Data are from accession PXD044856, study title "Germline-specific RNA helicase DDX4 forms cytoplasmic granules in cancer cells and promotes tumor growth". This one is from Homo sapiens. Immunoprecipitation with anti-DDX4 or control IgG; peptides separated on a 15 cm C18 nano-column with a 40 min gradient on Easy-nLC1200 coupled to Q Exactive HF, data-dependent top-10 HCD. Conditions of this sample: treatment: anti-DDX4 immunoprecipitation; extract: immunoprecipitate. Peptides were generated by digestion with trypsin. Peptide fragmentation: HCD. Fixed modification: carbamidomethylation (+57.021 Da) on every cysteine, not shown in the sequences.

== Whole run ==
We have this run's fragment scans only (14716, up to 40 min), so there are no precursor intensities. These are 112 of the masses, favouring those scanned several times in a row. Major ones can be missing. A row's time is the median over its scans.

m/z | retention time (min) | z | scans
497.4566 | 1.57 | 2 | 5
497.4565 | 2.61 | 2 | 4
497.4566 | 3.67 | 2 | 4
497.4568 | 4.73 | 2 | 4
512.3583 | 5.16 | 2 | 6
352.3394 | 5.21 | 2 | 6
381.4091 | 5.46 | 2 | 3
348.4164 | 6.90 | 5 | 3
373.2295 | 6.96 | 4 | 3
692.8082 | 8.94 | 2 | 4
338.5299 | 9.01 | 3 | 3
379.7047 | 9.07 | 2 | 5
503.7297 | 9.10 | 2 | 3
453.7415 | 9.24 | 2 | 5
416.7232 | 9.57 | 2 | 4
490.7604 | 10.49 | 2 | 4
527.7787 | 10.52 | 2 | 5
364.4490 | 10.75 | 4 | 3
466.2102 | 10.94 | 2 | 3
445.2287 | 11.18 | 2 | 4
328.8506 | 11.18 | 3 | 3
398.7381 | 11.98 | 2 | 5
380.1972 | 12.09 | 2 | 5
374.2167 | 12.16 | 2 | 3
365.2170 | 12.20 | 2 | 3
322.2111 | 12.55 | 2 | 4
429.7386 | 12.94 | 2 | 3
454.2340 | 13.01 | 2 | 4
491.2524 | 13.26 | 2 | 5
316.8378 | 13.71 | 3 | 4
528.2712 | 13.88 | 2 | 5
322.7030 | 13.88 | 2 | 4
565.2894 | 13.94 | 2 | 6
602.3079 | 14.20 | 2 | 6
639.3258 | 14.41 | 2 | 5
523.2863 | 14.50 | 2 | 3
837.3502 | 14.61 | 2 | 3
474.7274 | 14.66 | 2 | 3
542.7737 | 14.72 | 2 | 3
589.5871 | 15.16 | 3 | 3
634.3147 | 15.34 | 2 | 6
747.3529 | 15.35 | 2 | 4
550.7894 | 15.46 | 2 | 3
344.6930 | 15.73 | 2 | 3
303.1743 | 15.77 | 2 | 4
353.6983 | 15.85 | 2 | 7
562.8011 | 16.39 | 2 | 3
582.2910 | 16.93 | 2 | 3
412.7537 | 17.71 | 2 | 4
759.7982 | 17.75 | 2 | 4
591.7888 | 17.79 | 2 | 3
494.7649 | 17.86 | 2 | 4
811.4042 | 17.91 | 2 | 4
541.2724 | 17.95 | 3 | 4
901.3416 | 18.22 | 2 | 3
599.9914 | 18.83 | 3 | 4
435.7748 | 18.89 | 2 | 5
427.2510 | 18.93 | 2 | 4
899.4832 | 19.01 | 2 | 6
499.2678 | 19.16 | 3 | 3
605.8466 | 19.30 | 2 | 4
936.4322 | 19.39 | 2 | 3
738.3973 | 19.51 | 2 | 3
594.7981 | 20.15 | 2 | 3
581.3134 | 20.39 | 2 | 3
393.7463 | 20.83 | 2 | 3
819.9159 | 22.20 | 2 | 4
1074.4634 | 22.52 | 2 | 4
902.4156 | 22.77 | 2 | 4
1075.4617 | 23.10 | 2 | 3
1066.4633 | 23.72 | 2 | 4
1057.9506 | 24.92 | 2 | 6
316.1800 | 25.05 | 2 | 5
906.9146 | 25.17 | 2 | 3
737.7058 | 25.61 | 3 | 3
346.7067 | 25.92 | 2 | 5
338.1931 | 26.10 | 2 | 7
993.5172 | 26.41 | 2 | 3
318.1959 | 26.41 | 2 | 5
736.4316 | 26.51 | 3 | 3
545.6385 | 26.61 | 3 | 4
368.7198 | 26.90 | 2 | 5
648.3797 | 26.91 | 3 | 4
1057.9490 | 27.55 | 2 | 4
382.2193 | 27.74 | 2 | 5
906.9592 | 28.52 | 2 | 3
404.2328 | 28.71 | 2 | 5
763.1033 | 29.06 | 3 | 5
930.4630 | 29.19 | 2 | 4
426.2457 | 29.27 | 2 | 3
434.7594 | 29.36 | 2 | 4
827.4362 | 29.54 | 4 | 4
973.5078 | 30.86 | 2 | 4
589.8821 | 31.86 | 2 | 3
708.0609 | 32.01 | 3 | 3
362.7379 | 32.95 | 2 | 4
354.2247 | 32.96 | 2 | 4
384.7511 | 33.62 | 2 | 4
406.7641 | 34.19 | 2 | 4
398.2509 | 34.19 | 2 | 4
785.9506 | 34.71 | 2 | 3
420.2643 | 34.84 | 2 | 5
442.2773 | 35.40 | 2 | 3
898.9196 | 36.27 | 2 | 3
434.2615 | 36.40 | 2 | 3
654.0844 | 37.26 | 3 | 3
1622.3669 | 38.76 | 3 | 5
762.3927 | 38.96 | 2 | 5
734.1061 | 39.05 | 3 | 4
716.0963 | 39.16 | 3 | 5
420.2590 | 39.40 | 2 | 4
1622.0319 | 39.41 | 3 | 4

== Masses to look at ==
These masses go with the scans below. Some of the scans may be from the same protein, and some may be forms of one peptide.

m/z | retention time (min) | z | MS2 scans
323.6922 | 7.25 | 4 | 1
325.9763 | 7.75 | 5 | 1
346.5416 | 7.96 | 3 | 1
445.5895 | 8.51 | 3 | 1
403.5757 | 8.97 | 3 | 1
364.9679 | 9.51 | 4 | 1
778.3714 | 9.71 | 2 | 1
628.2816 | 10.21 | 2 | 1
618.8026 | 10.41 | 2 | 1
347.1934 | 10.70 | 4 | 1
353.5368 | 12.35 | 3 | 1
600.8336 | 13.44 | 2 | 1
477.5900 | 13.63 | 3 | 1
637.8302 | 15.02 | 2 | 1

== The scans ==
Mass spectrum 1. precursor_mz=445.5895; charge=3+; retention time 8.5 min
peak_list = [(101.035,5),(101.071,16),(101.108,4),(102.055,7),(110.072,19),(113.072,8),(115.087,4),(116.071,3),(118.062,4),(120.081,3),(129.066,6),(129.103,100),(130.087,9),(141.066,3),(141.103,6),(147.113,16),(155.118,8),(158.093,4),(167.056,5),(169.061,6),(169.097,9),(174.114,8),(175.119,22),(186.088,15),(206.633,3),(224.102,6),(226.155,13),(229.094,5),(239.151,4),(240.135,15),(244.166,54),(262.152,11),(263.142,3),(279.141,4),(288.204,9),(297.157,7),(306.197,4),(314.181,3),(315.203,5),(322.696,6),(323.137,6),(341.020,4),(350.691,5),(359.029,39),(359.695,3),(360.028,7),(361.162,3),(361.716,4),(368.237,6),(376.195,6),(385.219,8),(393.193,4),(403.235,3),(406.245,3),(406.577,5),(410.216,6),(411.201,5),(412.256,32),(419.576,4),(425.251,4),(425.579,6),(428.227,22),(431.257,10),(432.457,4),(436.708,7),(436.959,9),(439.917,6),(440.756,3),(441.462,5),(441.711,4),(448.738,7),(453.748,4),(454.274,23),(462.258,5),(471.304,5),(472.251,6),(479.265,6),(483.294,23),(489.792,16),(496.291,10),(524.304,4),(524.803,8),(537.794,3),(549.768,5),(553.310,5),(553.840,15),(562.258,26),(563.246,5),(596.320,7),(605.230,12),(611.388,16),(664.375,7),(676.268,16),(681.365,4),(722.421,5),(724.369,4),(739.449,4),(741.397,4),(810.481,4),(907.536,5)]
Candidate: [Carbamyl]-GQKAPAQKAPAPK (0.85) / anything else (0.15)
Interpreted peaks:
| m/z | ion |
|---|---|
| 147.11 | y(1) |
| 244.17 | y(2) |
| 315.20 | y(3) |
| 412.26 | y(4) |
| 206.63 | y(4)++ |
| 483.29 | y(5) |
| 611.39 | y(6) |
| 306.20 | y(6)++ |
| 739.45 | y(7) |
| 810.48 | y(8) |
| 907.54 | y(9) |
| 454.27 | y(9)++ |
| 489.79 | y(10)++ |
| 553.84 | y(11)++ |
| 101.04 | b(1) |
| 229.09 | b(2) |
| 428.23 | b(4) |
| 263.14 | b(5)++ |
| 596.32 | b(6) |
| 724.37 | b(7) |
| 462.26 | b(9)++ |
| 129.10 | y(1)-H2O |
| 130.09 | y(1)-NH3 |
| 226.16 | y(2)-H2O |
| 722.42 | y(7)-NH3 |
| 361.72 | y(7)-NH3++ |
| 410.22 | b(4)-H2O |
| 411.20 | b(4)-NH3 |
| 453.75 | b(9)-NH3++ |
| 537.79 | b(11)-NH3++ |
| 439.92 | precursor-NH3+++ |
| 240.14 | APA internal |
| 297.16 | PAQ internal |
| 425.25 | QKAP internal |
| 496.29 | PAQKA internal |
| 101.07 | Q immonium |
| 101.11 | K immonium |

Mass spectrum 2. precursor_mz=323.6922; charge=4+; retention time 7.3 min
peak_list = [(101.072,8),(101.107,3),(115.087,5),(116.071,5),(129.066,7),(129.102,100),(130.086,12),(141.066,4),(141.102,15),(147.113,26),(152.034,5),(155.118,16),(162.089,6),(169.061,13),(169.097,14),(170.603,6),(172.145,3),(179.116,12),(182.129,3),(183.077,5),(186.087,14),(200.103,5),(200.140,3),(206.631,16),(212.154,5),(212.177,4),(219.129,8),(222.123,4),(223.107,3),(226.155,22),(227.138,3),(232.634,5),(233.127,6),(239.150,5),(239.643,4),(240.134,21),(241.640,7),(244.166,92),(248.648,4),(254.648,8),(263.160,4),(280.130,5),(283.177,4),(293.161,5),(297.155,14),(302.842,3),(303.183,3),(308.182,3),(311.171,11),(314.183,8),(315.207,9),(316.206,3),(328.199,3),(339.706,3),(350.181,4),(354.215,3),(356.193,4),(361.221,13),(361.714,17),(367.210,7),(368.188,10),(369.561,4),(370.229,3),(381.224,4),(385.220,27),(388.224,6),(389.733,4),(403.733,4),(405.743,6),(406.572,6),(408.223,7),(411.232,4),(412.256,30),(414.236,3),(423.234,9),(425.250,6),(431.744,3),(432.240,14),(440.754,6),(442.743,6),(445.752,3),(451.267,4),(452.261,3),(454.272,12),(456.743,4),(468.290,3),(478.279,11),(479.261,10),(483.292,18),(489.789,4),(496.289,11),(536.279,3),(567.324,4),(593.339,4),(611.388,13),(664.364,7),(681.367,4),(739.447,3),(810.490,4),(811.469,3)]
Compared with scan 1, this peptide measures about 43.01 Da lighter. The peaks in common include scan 1's y(4), y(4)++, y(5), y(6), y(7), y(8), y(9)++ and y(10)++. Shifted by that mass, divided by the ion's charge: scan 1's b(2) to 186.09, b(4) to 385.22, b(5)++ to 241.64, b(7) to 681.37, b(9)++ to 440.75.
Candidate: GQKAPAQKAPAPK (0.99)
Interpreted peaks:
| m/z | ion |
|---|---|
| 147.11 | y(1) |
| 244.17 | y(2) |
| 315.21 | y(3) |
| 412.26 | y(4) |
| 206.63 | y(4)++ |
| 483.29 | y(5) |
| 611.39 | y(6) |
| 739.45 | y(7) |
| 370.23 | y(7)++ |
| 810.49 | y(8) |
| 405.74 | y(8)++ |
| 454.27 | y(9)++ |
| 303.18 | y(9)+++ |
| 489.79 | y(10)++ |
| 369.56 | y(11)+++ |
| 186.09 | b(2) |
| 314.18 | b(3) |
| 385.22 | b(4) |
| 241.64 | b(5)++ |
| 681.37 | b(7) |
| 440.75 | b(9)++ |
| 129.10 | y(1)-H2O |
| 130.09 | y(1)-NH3 |
| 226.16 | y(2)-H2O |
| 227.14 | y(2)-NH3 |
| 361.71 | y(7)-NH3++ |
| 169.06 | b(2)-NH3 |
| 297.16 | b(3)-NH3 |
| 367.21 | b(4)-H2O |
| 232.63 | b(5)-H2O++ |
| 233.13 | b(5)-NH3++ |
| 536.28 | b(6)-NH3 |
| 431.74 | b(9)-H2O++ |
| 432.24 | b(9)-NH3++ |
| 141.10 | AP-CO internal |
| 169.10 | AP internal |
| 172.15 | KA-CO internal |
| 200.10 | AQ internal |
| 200.14 | KA internal |
| 240.13 | APA internal |
| 328.20 | QKA internal |
| 425.25 | QKAP internal |
| 496.29 | PAQKA internal |
| 593.34 | PAQKAP internal |
| 101.07 | Q immonium |
| 101.11 | K immonium |

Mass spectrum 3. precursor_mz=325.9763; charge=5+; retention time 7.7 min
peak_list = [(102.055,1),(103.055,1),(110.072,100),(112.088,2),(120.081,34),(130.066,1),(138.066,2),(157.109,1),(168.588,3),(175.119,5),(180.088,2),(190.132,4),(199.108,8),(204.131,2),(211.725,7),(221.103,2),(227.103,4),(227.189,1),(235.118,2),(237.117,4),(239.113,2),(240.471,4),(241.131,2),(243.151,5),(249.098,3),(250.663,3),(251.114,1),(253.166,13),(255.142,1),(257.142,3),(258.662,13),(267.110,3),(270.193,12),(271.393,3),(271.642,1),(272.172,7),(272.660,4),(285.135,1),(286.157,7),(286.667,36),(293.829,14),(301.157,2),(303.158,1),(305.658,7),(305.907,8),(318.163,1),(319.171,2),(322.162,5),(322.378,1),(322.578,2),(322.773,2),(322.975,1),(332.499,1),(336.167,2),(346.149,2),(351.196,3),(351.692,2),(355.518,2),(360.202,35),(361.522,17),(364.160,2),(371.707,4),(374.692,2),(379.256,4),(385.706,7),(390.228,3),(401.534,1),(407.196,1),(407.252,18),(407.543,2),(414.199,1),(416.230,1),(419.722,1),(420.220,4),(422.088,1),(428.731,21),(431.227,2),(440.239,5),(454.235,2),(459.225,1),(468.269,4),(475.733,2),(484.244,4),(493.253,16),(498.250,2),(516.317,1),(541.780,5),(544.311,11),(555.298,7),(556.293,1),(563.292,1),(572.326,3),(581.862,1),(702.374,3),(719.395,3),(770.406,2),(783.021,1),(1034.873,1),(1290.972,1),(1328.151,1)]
Candidate: IRHHPEHFSGRPR (0.99)
Interpreted peaks:
| m/z | ion |
|---|---|
| 175.12 | y(1) |
| 272.17 | y(2) |
| 243.15 | y(4)++ |
| 572.33 | y(5) |
| 286.67 | y(5)++ |
| 719.40 | y(6) |
| 360.20 | y(6)++ |
| 240.47 | y(6)+++ |
| 428.73 | y(7)++ |
| 286.16 | y(7)+++ |
| 493.25 | y(8)++ |
| 541.78 | y(9)++ |
| 361.52 | y(9)+++ |
| 270.19 | b(2) |
| 407.25 | b(3) |
| 204.13 | b(3)++ |
| 544.31 | b(4) |
| 272.66 | b(4)++ |
| 770.41 | b(6) |
| 385.71 | b(6)++ |
| 454.24 | b(7)++ |
| 303.16 | b(7)+++ |
| 157.11 | y(1)-H2O |
| 255.14 | y(2)-NH3 |
| 468.27 | y(4)-NH3 |
| 555.30 | y(5)-NH3 |
| 702.37 | y(6)-NH3 |
| 351.20 | y(6)-H2O++ |
| 351.69 | y(6)-NH3++ |
| 419.72 | y(7)-H2O++ |
| 420.22 | y(7)-NH3++ |
| 484.24 | y(8)-H2O++ |
| 253.17 | b(2)-NH3 |
| 390.23 | b(3)-NH3 |
| 379.26 | a(3) |
| 516.32 | a(4) |
| 322.38 | precursor-H2O^5 |
| 199.11 | PE-CO internal |
| 227.10 | PE internal |
| 235.12 | HP internal |
| 239.11 | EH-CO internal |
| 249.10 | EH-H2O internal |
| 257.14 | HF-CO internal |
| 267.11 | EH internal |
| 285.14 | HF internal |
| 346.15 | HPE-H2O internal |
| 364.16 | HPE internal |
| 431.23 | RHH internal |
| 102.06 | E immonium |
| 110.07 | H immonium |
| 112.09 | R-NH3 immonium |
| 120.08 | F immonium |
| 322.58 | precursor-H2O^5 M+1 |

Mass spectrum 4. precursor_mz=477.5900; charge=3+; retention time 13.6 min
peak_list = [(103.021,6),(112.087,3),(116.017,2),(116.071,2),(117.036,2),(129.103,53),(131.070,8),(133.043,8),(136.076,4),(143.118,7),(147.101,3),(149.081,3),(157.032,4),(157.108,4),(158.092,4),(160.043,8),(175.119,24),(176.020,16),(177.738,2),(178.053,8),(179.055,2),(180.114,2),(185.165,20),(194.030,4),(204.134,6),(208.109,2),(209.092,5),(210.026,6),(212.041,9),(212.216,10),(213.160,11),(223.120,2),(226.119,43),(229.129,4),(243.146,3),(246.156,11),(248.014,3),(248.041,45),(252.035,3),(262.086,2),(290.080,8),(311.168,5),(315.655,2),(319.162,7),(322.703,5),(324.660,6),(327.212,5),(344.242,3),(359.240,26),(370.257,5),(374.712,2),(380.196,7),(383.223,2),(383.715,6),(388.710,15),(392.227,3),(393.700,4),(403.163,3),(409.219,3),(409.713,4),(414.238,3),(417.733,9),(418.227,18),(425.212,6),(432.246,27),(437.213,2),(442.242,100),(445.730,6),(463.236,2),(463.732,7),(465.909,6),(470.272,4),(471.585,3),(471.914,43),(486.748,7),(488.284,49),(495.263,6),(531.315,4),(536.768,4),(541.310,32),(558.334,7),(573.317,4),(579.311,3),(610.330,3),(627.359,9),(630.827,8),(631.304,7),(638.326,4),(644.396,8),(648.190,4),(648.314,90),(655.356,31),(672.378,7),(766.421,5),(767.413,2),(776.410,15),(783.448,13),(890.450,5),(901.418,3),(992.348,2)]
Candidate: RGLDVNKCEIAR (0.99)
Interpreted peaks:
| m/z | ion |
|---|---|
| 175.12 | y(1) |
| 246.16 | y(2) |
| 359.24 | y(3) |
| 488.28 | y(4) |
| 648.31 | y(5) |
| 324.66 | y(5)++ |
| 776.41 | y(6) |
| 388.71 | y(6)++ |
| 890.45 | y(7) |
| 445.73 | y(7)++ |
| 495.26 | y(8)++ |
| 327.21 | b(3) |
| 442.24 | b(4) |
| 541.31 | b(5) |
| 655.36 | b(6) |
| 783.45 | b(7) |
| 392.23 | b(7)++ |
| 536.77 | b(9)++ |
| 157.11 | y(1)-H2O |
| 158.09 | y(1)-NH3 |
| 229.13 | y(2)-NH3 |
| 470.27 | y(4)-H2O |
| 315.66 | y(5)-H2O++ |
| 380.20 | y(6)-NH3++ |
| 437.21 | y(7)-NH3++ |
| 486.75 | y(8)-NH3++ |
| 425.21 | b(4)-NH3 |
| 638.33 | b(6)-NH3 |
| 766.42 | b(7)-NH3 |
| 383.22 | b(7)-H2O++ |
| 383.72 | b(7)-NH3++ |
| 463.24 | b(8)-H2O++ |
| 463.73 | b(8)-NH3++ |
| 627.36 | a(6) |
| 471.59 | precursor-H2O+++ |
| 471.91 | precursor-NH3+++ |
| 243.15 | NK internal |
| 262.09 | CE-CO internal |
| 290.08 | CE internal |
| 403.16 | CEI internal |
| 112.09 | R-NH3 immonium |
| 133.04 | C(cam) immonium |

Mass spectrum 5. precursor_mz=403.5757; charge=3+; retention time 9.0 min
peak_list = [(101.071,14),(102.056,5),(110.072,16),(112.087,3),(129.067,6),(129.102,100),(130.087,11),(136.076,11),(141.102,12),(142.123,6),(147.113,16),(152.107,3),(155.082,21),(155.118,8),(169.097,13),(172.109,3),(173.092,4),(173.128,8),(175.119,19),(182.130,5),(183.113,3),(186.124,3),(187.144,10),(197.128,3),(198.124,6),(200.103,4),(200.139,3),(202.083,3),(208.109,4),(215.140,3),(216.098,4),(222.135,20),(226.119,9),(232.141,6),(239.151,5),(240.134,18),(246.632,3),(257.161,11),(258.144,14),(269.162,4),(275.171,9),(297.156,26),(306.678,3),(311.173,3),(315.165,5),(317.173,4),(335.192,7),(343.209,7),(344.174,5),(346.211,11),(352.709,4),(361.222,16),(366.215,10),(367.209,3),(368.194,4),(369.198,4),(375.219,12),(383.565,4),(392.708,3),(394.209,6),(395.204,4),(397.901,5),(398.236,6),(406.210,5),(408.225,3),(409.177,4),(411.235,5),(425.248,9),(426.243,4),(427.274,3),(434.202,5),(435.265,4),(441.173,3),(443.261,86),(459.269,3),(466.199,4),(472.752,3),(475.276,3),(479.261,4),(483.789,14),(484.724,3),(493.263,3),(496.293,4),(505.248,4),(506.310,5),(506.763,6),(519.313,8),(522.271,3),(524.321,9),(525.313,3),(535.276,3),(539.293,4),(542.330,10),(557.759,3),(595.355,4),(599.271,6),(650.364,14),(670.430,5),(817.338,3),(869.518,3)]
Candidate: [Carbamyl]-KAPAQKVPAQK (0.90)
Interpreted peaks:
| m/z | ion |
|---|---|
| 147.11 | y(1) |
| 275.17 | y(2) |
| 346.21 | y(3) |
| 443.26 | y(4) |
| 222.14 | y(4)++ |
| 542.33 | y(5) |
| 670.43 | y(6) |
| 869.52 | y(8) |
| 435.27 | y(8)++ |
| 483.79 | y(9)++ |
| 519.31 | y(10)++ |
| 172.11 | b(1) |
| 411.24 | b(4) |
| 539.29 | b(5) |
| 129.10 | y(1)-H2O |
| 130.09 | y(1)-NH3 |
| 257.16 | y(2)-H2O |
| 258.14 | y(2)-NH3 |
| 425.25 | y(4)-H2O |
| 426.24 | y(4)-NH3 |
| 525.31 | y(5)-NH3 |
| 475.28 | y(9)-NH3++ |
| 226.12 | b(2)-NH3 |
| 394.21 | b(4)-NH3 |
| 522.27 | b(5)-NH3 |
| 650.36 | b(6)-NH3 |
| 375.22 | b(7)-NH3++ |
| 459.27 | b(9)-NH3++ |
| 397.90 | precursor-NH3+++ |
| 240.13 | APA internal |
| 297.16 | PAQ internal |
| 368.19 | APAQ internal |
| 524.32 | PAQKV internal |
| 101.07 | Q immonium |
| 398.24 | precursor-NH3+++ M+1 |

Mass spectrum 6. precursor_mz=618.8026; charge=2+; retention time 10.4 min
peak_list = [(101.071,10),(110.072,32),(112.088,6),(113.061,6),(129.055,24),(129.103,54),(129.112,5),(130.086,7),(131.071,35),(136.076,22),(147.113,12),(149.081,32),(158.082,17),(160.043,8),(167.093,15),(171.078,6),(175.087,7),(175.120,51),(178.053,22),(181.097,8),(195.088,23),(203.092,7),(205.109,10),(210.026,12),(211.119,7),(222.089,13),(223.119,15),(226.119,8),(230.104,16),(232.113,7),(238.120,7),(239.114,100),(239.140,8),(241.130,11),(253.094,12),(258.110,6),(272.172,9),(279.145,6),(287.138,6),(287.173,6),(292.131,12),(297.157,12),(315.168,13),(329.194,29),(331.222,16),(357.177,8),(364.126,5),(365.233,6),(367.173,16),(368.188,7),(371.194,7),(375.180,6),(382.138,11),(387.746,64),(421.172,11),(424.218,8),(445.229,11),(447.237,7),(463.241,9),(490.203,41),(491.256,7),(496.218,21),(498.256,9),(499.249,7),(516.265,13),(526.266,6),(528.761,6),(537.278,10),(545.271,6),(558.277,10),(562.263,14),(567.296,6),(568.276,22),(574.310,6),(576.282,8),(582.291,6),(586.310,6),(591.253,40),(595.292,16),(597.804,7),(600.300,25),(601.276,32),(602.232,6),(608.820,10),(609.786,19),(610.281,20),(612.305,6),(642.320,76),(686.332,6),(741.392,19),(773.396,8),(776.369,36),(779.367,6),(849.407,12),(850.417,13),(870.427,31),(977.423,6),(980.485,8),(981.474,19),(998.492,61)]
Candidate: THQEVPSEPGR (0.99)
Interpreted peaks:
| m/z | ion |
|---|---|
| 175.12 | y(1) |
| 329.19 | y(3) |
| 545.27 | y(5) |
| 642.32 | y(6) |
| 741.39 | y(7) |
| 371.19 | y(7)++ |
| 870.43 | y(8) |
| 998.49 | y(9) |
| 568.28 | y(10)++ |
| 239.11 | b(2) |
| 367.17 | b(3) |
| 496.22 | b(4) |
| 595.29 | b(5) |
| 779.37 | b(7) |
| 980.49 | y(9)-H2O |
| 981.47 | y(9)-NH3 |
| 211.12 | a(2) |
| 609.79 | precursor-H2O++ |
| 610.28 | precursor-NH3++ |
| 357.18 | QEV internal |
| 101.07 | Q immonium |
| 110.07 | H immonium |
| 112.09 | R-NH3 immonium |

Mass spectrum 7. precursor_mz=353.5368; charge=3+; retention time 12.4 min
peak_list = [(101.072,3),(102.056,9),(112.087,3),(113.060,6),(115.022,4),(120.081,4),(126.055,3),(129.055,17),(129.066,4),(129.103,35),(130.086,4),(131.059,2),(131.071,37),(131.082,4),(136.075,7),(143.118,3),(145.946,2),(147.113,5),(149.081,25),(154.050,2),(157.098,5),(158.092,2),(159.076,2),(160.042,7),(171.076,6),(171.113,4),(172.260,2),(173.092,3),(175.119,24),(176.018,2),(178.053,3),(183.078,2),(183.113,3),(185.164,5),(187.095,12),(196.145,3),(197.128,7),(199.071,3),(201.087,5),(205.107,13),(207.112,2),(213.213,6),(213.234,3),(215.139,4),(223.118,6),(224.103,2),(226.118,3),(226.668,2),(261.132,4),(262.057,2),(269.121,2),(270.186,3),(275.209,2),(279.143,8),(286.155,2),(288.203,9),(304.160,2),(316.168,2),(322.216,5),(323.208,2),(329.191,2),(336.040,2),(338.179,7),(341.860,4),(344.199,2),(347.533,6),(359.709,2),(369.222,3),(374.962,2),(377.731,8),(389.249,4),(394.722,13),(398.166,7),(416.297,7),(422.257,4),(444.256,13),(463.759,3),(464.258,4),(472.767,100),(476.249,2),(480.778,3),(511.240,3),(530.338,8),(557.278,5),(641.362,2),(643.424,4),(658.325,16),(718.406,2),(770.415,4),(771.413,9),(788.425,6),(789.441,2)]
Candidate: QSAELNKLR (0.99)
Interpreted peaks:
| m/z | ion |
|---|---|
| 175.12 | y(1) |
| 288.20 | y(2) |
| 416.30 | y(3) |
| 530.34 | y(4) |
| 643.42 | y(5) |
| 322.22 | y(5)++ |
| 422.26 | y(7)++ |
| 158.09 | y(1)-NH3 |
| 377.73 | y(6)-H2O++ |
| 199.07 | b(2)-NH3 |
| 269.12 | b(3)-H2O |
| 398.17 | b(4)-H2O |
| 101.07 | a(1) |
| 347.53 | precursor-H2O+++ |
| 102.06 | E immonium |
| 112.09 | R-NH3 immonium |

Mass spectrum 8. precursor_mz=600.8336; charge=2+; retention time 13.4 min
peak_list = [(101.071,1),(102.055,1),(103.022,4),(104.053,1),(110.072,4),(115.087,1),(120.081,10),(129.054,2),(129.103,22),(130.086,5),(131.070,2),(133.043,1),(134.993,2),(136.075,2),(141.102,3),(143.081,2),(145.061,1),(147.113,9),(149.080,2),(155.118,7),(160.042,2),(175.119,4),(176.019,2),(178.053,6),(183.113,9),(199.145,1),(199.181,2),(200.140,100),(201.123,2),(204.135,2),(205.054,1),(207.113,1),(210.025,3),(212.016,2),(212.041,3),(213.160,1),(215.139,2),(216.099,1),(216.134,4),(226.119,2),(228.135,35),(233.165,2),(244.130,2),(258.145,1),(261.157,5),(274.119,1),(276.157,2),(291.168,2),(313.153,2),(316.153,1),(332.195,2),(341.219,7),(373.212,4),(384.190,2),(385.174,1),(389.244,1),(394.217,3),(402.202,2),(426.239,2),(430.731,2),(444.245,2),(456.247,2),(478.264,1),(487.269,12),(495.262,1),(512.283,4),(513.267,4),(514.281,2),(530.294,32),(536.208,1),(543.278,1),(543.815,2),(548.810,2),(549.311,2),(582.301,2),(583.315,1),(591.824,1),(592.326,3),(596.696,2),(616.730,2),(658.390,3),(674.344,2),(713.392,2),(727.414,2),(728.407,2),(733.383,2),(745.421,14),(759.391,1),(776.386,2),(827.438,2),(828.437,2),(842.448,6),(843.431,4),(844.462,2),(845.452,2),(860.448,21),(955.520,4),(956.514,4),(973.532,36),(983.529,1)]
Candidate: NILDSKPTANK (0.99)
Interpreted peaks:
| m/z | ion |
|---|---|
| 147.11 | y(1) |
| 261.16 | y(2) |
| 332.20 | y(3) |
| 530.29 | y(5) |
| 658.39 | y(6) |
| 745.42 | y(7) |
| 373.21 | y(7)++ |
| 860.45 | y(8) |
| 430.73 | y(8)++ |
| 973.53 | y(9) |
| 487.27 | y(9)++ |
| 543.82 | y(10)++ |
| 228.14 | b(2) |
| 341.22 | b(3) |
| 456.25 | b(4) |
| 543.28 | b(5) |
| 129.10 | y(1)-H2O |
| 130.09 | y(1)-NH3 |
| 244.13 | y(2)-NH3 |
| 512.28 | y(5)-H2O |
| 513.27 | y(5)-NH3 |
| 727.41 | y(7)-H2O |
| 955.52 | y(9)-H2O |
| 956.51 | y(9)-NH3 |
| 478.26 | y(9)-H2O++ |
| 426.24 | b(8)-H2O++ |
| 200.14 | a(2) |
| 591.82 | precursor-H2O++ |
| 592.33 | precursor-NH3++ |
| 216.13 | SK internal |
| 316.15 | LDS internal |
| 384.19 | PTAN internal |
| 444.25 | LDSK internal |

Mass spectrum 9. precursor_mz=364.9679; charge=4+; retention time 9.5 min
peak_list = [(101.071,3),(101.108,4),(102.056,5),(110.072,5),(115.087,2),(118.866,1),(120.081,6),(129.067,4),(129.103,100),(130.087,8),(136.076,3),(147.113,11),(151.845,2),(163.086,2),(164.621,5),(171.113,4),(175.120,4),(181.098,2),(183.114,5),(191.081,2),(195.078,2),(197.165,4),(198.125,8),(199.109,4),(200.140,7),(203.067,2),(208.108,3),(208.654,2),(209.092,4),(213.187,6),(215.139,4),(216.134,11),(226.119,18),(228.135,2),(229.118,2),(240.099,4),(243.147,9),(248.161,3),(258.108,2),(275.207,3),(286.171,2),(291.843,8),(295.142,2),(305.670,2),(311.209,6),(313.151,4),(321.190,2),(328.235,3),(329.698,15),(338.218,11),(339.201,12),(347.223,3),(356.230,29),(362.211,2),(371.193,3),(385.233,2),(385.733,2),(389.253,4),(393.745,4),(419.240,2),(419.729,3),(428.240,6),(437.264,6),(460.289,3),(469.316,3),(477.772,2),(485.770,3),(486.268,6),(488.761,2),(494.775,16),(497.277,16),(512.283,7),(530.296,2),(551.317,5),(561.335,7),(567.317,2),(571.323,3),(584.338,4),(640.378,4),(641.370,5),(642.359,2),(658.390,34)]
Candidate: KNILDSKPTANKK (0.99)
Interpreted peaks:
| m/z | ion |
|---|---|
| 147.11 | y(1) |
| 275.21 | y(2) |
| 389.25 | y(3) |
| 460.29 | y(4) |
| 561.34 | y(5) |
| 658.39 | y(6) |
| 329.70 | y(6)++ |
| 393.75 | y(7)++ |
| 437.26 | y(8)++ |
| 291.84 | y(8)+++ |
| 494.78 | y(9)++ |
| 551.32 | y(10)++ |
| 243.15 | b(2) |
| 356.23 | b(3) |
| 469.32 | b(4) |
| 584.34 | b(5) |
| 129.10 | y(1)-H2O |
| 130.09 | y(1)-NH3 |
| 640.38 | y(6)-H2O |
| 641.37 | y(6)-NH3 |
| 385.23 | y(7)-NH3++ |
| 485.77 | y(9)-H2O++ |
| 486.27 | y(9)-NH3++ |
| 226.12 | b(2)-NH3 |
| 338.22 | b(3)-H2O |
| 339.20 | b(3)-NH3 |
| 567.32 | b(5)-NH3 |
| 101.11 | a(1) |
| 328.24 | a(3) |
| 171.11 | PT-CO internal |
| 181.10 | PT-H2O internal |
| 198.13 | SK-H2O internal |
| 199.11 | PT internal |
| 200.14 | NI-CO internal |
| 203.07 | DS internal |
| 216.13 | SK internal |
| 228.14 | NI internal |
| 229.12 | LD internal |
| 512.28 | PTANK internal |

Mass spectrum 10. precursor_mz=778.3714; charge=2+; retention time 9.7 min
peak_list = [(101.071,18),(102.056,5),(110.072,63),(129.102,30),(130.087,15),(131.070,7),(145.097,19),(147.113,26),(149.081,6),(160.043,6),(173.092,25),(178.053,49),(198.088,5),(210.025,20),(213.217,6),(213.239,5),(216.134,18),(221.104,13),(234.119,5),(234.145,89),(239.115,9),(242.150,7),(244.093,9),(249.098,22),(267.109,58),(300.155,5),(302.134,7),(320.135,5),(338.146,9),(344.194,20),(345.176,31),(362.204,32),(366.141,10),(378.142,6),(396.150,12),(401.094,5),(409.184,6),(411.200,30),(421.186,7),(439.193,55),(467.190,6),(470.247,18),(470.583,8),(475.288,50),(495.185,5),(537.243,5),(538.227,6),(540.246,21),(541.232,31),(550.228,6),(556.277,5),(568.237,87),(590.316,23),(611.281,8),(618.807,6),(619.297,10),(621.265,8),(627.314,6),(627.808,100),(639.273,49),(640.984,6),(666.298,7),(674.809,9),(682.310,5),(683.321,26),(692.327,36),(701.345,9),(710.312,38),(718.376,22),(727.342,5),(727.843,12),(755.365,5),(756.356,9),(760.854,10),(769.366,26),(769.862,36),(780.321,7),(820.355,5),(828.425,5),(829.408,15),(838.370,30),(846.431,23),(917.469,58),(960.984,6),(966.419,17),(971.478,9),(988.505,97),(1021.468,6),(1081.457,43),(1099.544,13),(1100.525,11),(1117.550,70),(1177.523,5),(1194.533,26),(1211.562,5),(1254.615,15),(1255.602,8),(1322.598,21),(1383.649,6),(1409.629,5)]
Candidate: TAEHEAAQQDLQSK (0.99)
Interpreted peaks:
| m/z | ion |
|---|---|
| 147.11 | y(1) |
| 234.15 | y(2) |
| 362.20 | y(3) |
| 475.29 | y(4) |
| 590.32 | y(5) |
| 718.38 | y(6) |
| 846.43 | y(7) |
| 917.47 | y(8) |
| 988.51 | y(9) |
| 1117.55 | y(10) |
| 1254.62 | y(11) |
| 627.81 | y(11)++ |
| 1383.65 | y(12) |
| 692.33 | y(12)++ |
| 727.84 | y(13)++ |
| 173.09 | b(2) |
| 302.13 | b(3) |
| 439.19 | b(4) |
| 568.24 | b(5) |
| 639.27 | b(6) |
| 710.31 | b(7) |
| 838.37 | b(8) |
| 1081.46 | b(10) |
| 541.23 | b(10)++ |
| 1194.53 | b(11) |
| 1322.60 | b(12) |
| 1409.63 | b(13) |
| 129.10 | y(1)-H2O |
| 130.09 | y(1)-NH3 |
| 216.13 | y(2)-H2O |
| 344.19 | y(3)-H2O |
| 345.18 | y(3)-NH3 |
| 701.35 | y(6)-NH3 |
| 828.43 | y(7)-H2O |
| 829.41 | y(7)-NH3 |
| 971.48 | y(9)-NH3 |
| 1099.54 | y(10)-H2O |
| 1100.53 | y(10)-NH3 |
| 618.81 | y(11)-H2O++ |
| 619.30 | y(11)-NH3++ |
| 683.32 | y(12)-H2O++ |
| 421.19 | b(4)-H2O |
| 550.23 | b(5)-H2O |
| 621.27 | b(6)-H2O |
| 820.36 | b(8)-H2O |
| 1177.52 | b(11)-NH3 |
| 145.10 | a(2) |
| 411.20 | a(4) |
| 611.28 | a(6) |
| 769.37 | precursor-H2O++ |
| 769.86 | precursor-NH3++ |
| 239.12 | EH-CO internal |
| 242.15 | LQ internal |
| 244.09 | QD internal |
| 249.10 | EH-H2O internal |
| 267.11 | EH internal |
| 320.14 | AEH-H2O internal |
| 338.15 | AEH internal |
| 378.14 | EHE-H2O internal |
| 396.15 | EHE internal |
| 409.18 | HEAA internal |
| 467.19 | AEHE internal |
| 101.07 | Q immonium |
| 102.06 | E immonium |
| 110.07 | H immonium |

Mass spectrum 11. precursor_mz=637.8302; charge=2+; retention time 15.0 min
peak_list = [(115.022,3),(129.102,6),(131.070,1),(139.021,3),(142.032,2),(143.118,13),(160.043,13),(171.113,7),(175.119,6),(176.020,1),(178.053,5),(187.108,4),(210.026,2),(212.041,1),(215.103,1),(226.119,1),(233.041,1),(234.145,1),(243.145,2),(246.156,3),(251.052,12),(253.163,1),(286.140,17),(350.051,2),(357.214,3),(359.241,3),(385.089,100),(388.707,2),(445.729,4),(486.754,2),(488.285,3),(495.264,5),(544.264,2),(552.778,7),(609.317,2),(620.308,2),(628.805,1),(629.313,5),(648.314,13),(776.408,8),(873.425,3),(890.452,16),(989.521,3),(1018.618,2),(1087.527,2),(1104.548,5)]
Compared with scan 4, this peptide measures about 156.10 Da lighter. Shared peaks include scan 4's y(3), y(4), y(5), y(6), y(6)++, y(7), y(7)++ and y(8)++. Moved by the same mass: scan 4's b(3) to 171.11 (b(2) here), b(4) to 286.14 (b(3) here).
Candidate: GLDVNKCEIAR (0.99)
Interpreted peaks:
| m/z | ion |
|---|---|
| 175.12 | y(1) |
| 246.16 | y(2) |
| 359.24 | y(3) |
| 488.29 | y(4) |
| 648.31 | y(5) |
| 776.41 | y(6) |
| 388.71 | y(6)++ |
| 890.45 | y(7) |
| 445.73 | y(7)++ |
| 989.52 | y(8) |
| 495.26 | y(8)++ |
| 1104.55 | y(9) |
| 552.78 | y(9)++ |
| 609.32 | y(10)++ |
| 171.11 | b(2) |
| 286.14 | b(3) |
| 873.43 | y(7)-NH3 |
| 486.75 | y(8)-NH3++ |
| 1087.53 | y(9)-NH3 |
| 544.26 | y(9)-NH3++ |
| 143.12 | a(2) |
| 629.31 | precursor-NH3++ |
| 187.11 | DV-CO internal |
| 215.10 | DV internal |
| 243.15 | NK internal |

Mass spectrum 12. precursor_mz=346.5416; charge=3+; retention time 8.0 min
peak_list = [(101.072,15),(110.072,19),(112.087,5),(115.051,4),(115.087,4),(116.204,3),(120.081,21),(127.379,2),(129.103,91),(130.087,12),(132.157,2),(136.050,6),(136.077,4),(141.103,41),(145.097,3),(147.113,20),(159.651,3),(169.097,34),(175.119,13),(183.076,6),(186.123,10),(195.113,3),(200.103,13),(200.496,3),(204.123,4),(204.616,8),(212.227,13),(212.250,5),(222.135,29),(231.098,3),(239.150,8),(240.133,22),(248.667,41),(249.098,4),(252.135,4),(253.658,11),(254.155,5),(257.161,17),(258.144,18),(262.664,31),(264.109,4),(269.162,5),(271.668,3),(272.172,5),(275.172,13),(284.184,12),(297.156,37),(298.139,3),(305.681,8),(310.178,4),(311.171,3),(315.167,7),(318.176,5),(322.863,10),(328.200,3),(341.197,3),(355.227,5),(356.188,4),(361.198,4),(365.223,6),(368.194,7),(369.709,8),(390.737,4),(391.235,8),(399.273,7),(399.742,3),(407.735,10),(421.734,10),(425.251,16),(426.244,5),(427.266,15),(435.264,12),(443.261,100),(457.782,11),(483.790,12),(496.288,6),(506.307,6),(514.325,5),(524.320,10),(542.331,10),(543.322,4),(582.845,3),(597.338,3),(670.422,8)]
Compared with scan 5, the neutral mass is about 171.10 Da lighter. Recurring here: scan 5's y(1), y(2), y(4), y(4)++, y(5), y(6), y(8)++ and y(9)++. Shifted by that mass: scan 5's b(4) to 240.13 (b(3) here), b(5) to 368.19 (b(4) here).
Candidate: APAQKVPAQK (0.99)
Interpreted peaks:
| m/z | ion |
|---|---|
| 147.11 | y(1) |
| 275.17 | y(2) |
| 443.26 | y(4) |
| 222.14 | y(4)++ |
| 542.33 | y(5) |
| 271.67 | y(5)++ |
| 670.42 | y(6) |
| 399.74 | y(7)++ |
| 435.26 | y(8)++ |
| 483.79 | y(9)++ |
| 322.86 | y(9)+++ |
| 169.10 | b(2) |
| 240.13 | b(3) |
| 368.19 | b(4) |
| 496.29 | b(5) |
| 129.10 | y(1)-H2O |
| 130.09 | y(1)-NH3 |
| 257.16 | y(2)-H2O |
| 258.14 | y(2)-NH3 |
| 328.20 | y(3)-H2O |
| 425.25 | y(4)-H2O |
| 391.24 | y(7)-NH3++ |
| 141.10 | a(2) |
| 297.16 | PAQ internal |
| 427.27 | AQKV internal |
| 524.32 | PAQKV internal |
| 101.07 | Q immonium |

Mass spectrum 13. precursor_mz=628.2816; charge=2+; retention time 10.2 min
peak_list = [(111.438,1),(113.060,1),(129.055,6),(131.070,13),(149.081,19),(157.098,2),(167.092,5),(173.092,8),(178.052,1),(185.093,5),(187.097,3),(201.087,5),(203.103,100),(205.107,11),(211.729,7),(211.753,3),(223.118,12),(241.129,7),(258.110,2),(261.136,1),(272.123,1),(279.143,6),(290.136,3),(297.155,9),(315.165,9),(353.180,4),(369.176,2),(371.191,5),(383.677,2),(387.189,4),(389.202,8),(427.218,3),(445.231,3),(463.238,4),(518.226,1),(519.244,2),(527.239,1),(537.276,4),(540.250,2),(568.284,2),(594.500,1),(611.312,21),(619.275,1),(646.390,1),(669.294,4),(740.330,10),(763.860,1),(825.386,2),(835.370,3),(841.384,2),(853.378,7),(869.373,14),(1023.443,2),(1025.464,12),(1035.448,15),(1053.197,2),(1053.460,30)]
Candidate: AEGPGRGDEPSPS (0.99)
Interpreted peaks:
| m/z | ion |
|---|---|
| 203.10 | y(2) |
| 290.14 | y(3) |
| 387.19 | y(4) |
| 201.09 | b(2) |
| 258.11 | b(3) |
| 568.28 | b(6) |
| 740.33 | b(8) |
| 869.37 | b(9) |
| 1053.46 | b(11) |
| 527.24 | b(11)++ |
| 185.09 | y(2)-H2O |
| 272.12 | y(3)-H2O |
| 369.18 | y(4)-H2O |
| 519.24 | y(11)-H2O++ |
| 1035.45 | b(11)-H2O |
| 518.23 | b(11)-H2O++ |
| 173.09 | a(2) |
| 841.38 | a(9) |
| 1025.46 | a(11) |
| 619.28 | precursor-H2O++ |

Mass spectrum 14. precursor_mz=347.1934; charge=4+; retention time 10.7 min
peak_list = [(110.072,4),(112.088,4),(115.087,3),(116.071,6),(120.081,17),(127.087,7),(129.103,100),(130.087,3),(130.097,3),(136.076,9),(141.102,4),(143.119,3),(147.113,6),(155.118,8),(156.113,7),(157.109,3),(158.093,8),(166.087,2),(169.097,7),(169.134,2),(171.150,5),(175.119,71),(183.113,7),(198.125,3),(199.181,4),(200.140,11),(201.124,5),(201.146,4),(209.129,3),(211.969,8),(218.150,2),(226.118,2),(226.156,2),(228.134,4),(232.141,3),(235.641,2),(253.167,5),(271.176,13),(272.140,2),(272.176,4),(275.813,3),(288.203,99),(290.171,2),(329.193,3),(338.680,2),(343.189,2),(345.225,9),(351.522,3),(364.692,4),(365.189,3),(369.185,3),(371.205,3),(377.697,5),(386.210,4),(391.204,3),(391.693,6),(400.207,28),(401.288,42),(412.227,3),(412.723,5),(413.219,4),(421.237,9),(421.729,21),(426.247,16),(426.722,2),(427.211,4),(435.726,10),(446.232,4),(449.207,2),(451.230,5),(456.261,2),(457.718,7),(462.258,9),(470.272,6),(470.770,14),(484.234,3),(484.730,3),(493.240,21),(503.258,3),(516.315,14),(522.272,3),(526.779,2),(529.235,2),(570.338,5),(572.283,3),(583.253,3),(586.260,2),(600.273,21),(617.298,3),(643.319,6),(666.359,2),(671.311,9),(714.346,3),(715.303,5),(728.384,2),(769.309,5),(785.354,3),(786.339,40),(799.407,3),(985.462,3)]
Candidate: AKAERENADIIR (0.99)
Interpreted peaks:
| m/z | ion |
|---|---|
| 175.12 | y(1) |
| 288.20 | y(2) |
| 401.29 | y(3) |
| 201.15 | y(3)++ |
| 516.32 | y(4) |
| 200.14 | b(2) |
| 271.18 | b(3) |
| 343.19 | b(6)++ |
| 799.41 | b(7) |
| 400.21 | b(7)++ |
| 435.73 | b(8)++ |
| 985.46 | b(9) |
| 493.24 | b(9)++ |
| 157.11 | y(1)-H2O |
| 158.09 | y(1)-NH3 |
| 183.11 | b(2)-NH3 |
| 253.17 | b(3)-H2O |
| 127.09 | b(3)-H2O++ |
| 391.20 | b(7)-H2O++ |
| 391.69 | b(7)-NH3++ |
| 426.72 | b(8)-H2O++ |
| 427.21 | b(8)-NH3++ |
| 484.23 | b(9)-H2O++ |
| 484.73 | b(9)-NH3++ |
| 529.24 | EREN internal |
| 112.09 | R-NH3 immonium |

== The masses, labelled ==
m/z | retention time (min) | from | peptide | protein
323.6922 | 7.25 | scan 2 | GQKAPAQKAPAPK | RPL14
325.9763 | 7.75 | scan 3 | IRHHPEHFSGRPR | FN1
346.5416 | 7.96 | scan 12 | APAQKVPAQK | RPL14
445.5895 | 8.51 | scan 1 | [Carbamyl]-GQKAPAQKAPAPK | RPL14
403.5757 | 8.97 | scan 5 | [Carbamyl]-KAPAQKVPAQK | RPL14
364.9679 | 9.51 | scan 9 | KNILDSKPTANKK | CORO1C
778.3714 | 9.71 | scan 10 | TAEHEAAQQDLQSK | KTN1
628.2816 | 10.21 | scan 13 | AEGPGRGDEPSPS | ATAD3A
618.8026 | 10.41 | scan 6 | THQEVPSEPGR | ITGB4
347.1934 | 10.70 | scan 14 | AKAERENADIIR | ATAD3A (or a close relative)
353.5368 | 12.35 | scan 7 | QSAELNKLR | KTN1
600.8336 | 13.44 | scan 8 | NILDSKPTANK | CORO1C
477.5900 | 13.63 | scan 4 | RGLDVNKCEIAR | CORO1C
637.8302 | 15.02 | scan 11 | GLDVNKCEIAR | CORO1C

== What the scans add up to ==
- Scans 1, 2, 5 and 12: 3 peptides of Large ribosomal subunit protein eL14 (RPL14, P50914). These scans cover residues 172-182 and 197-209 of its 215 residues.
- Scans 4, 8, 9 and 11: 4 peptides of Coronin-1C (CORO1C, Q9ULV4). These scans cover residues 323-334 and 407-419 of its 474 residues.
- Scans 7 and 10: 2 peptides of Kinectin (KTN1, Q86UP2). These scans cover residues 444-452 and 508-521 of its 1357 residues.
- Scans 13 and 14: 2 peptides of ATPase family AAA domain-containing protein 3A (ATAD3A, Q9NVI7). These scans cover residues 197-208 and 574-586 of its 586 residues. 1 of the peptides could also come from a close relative.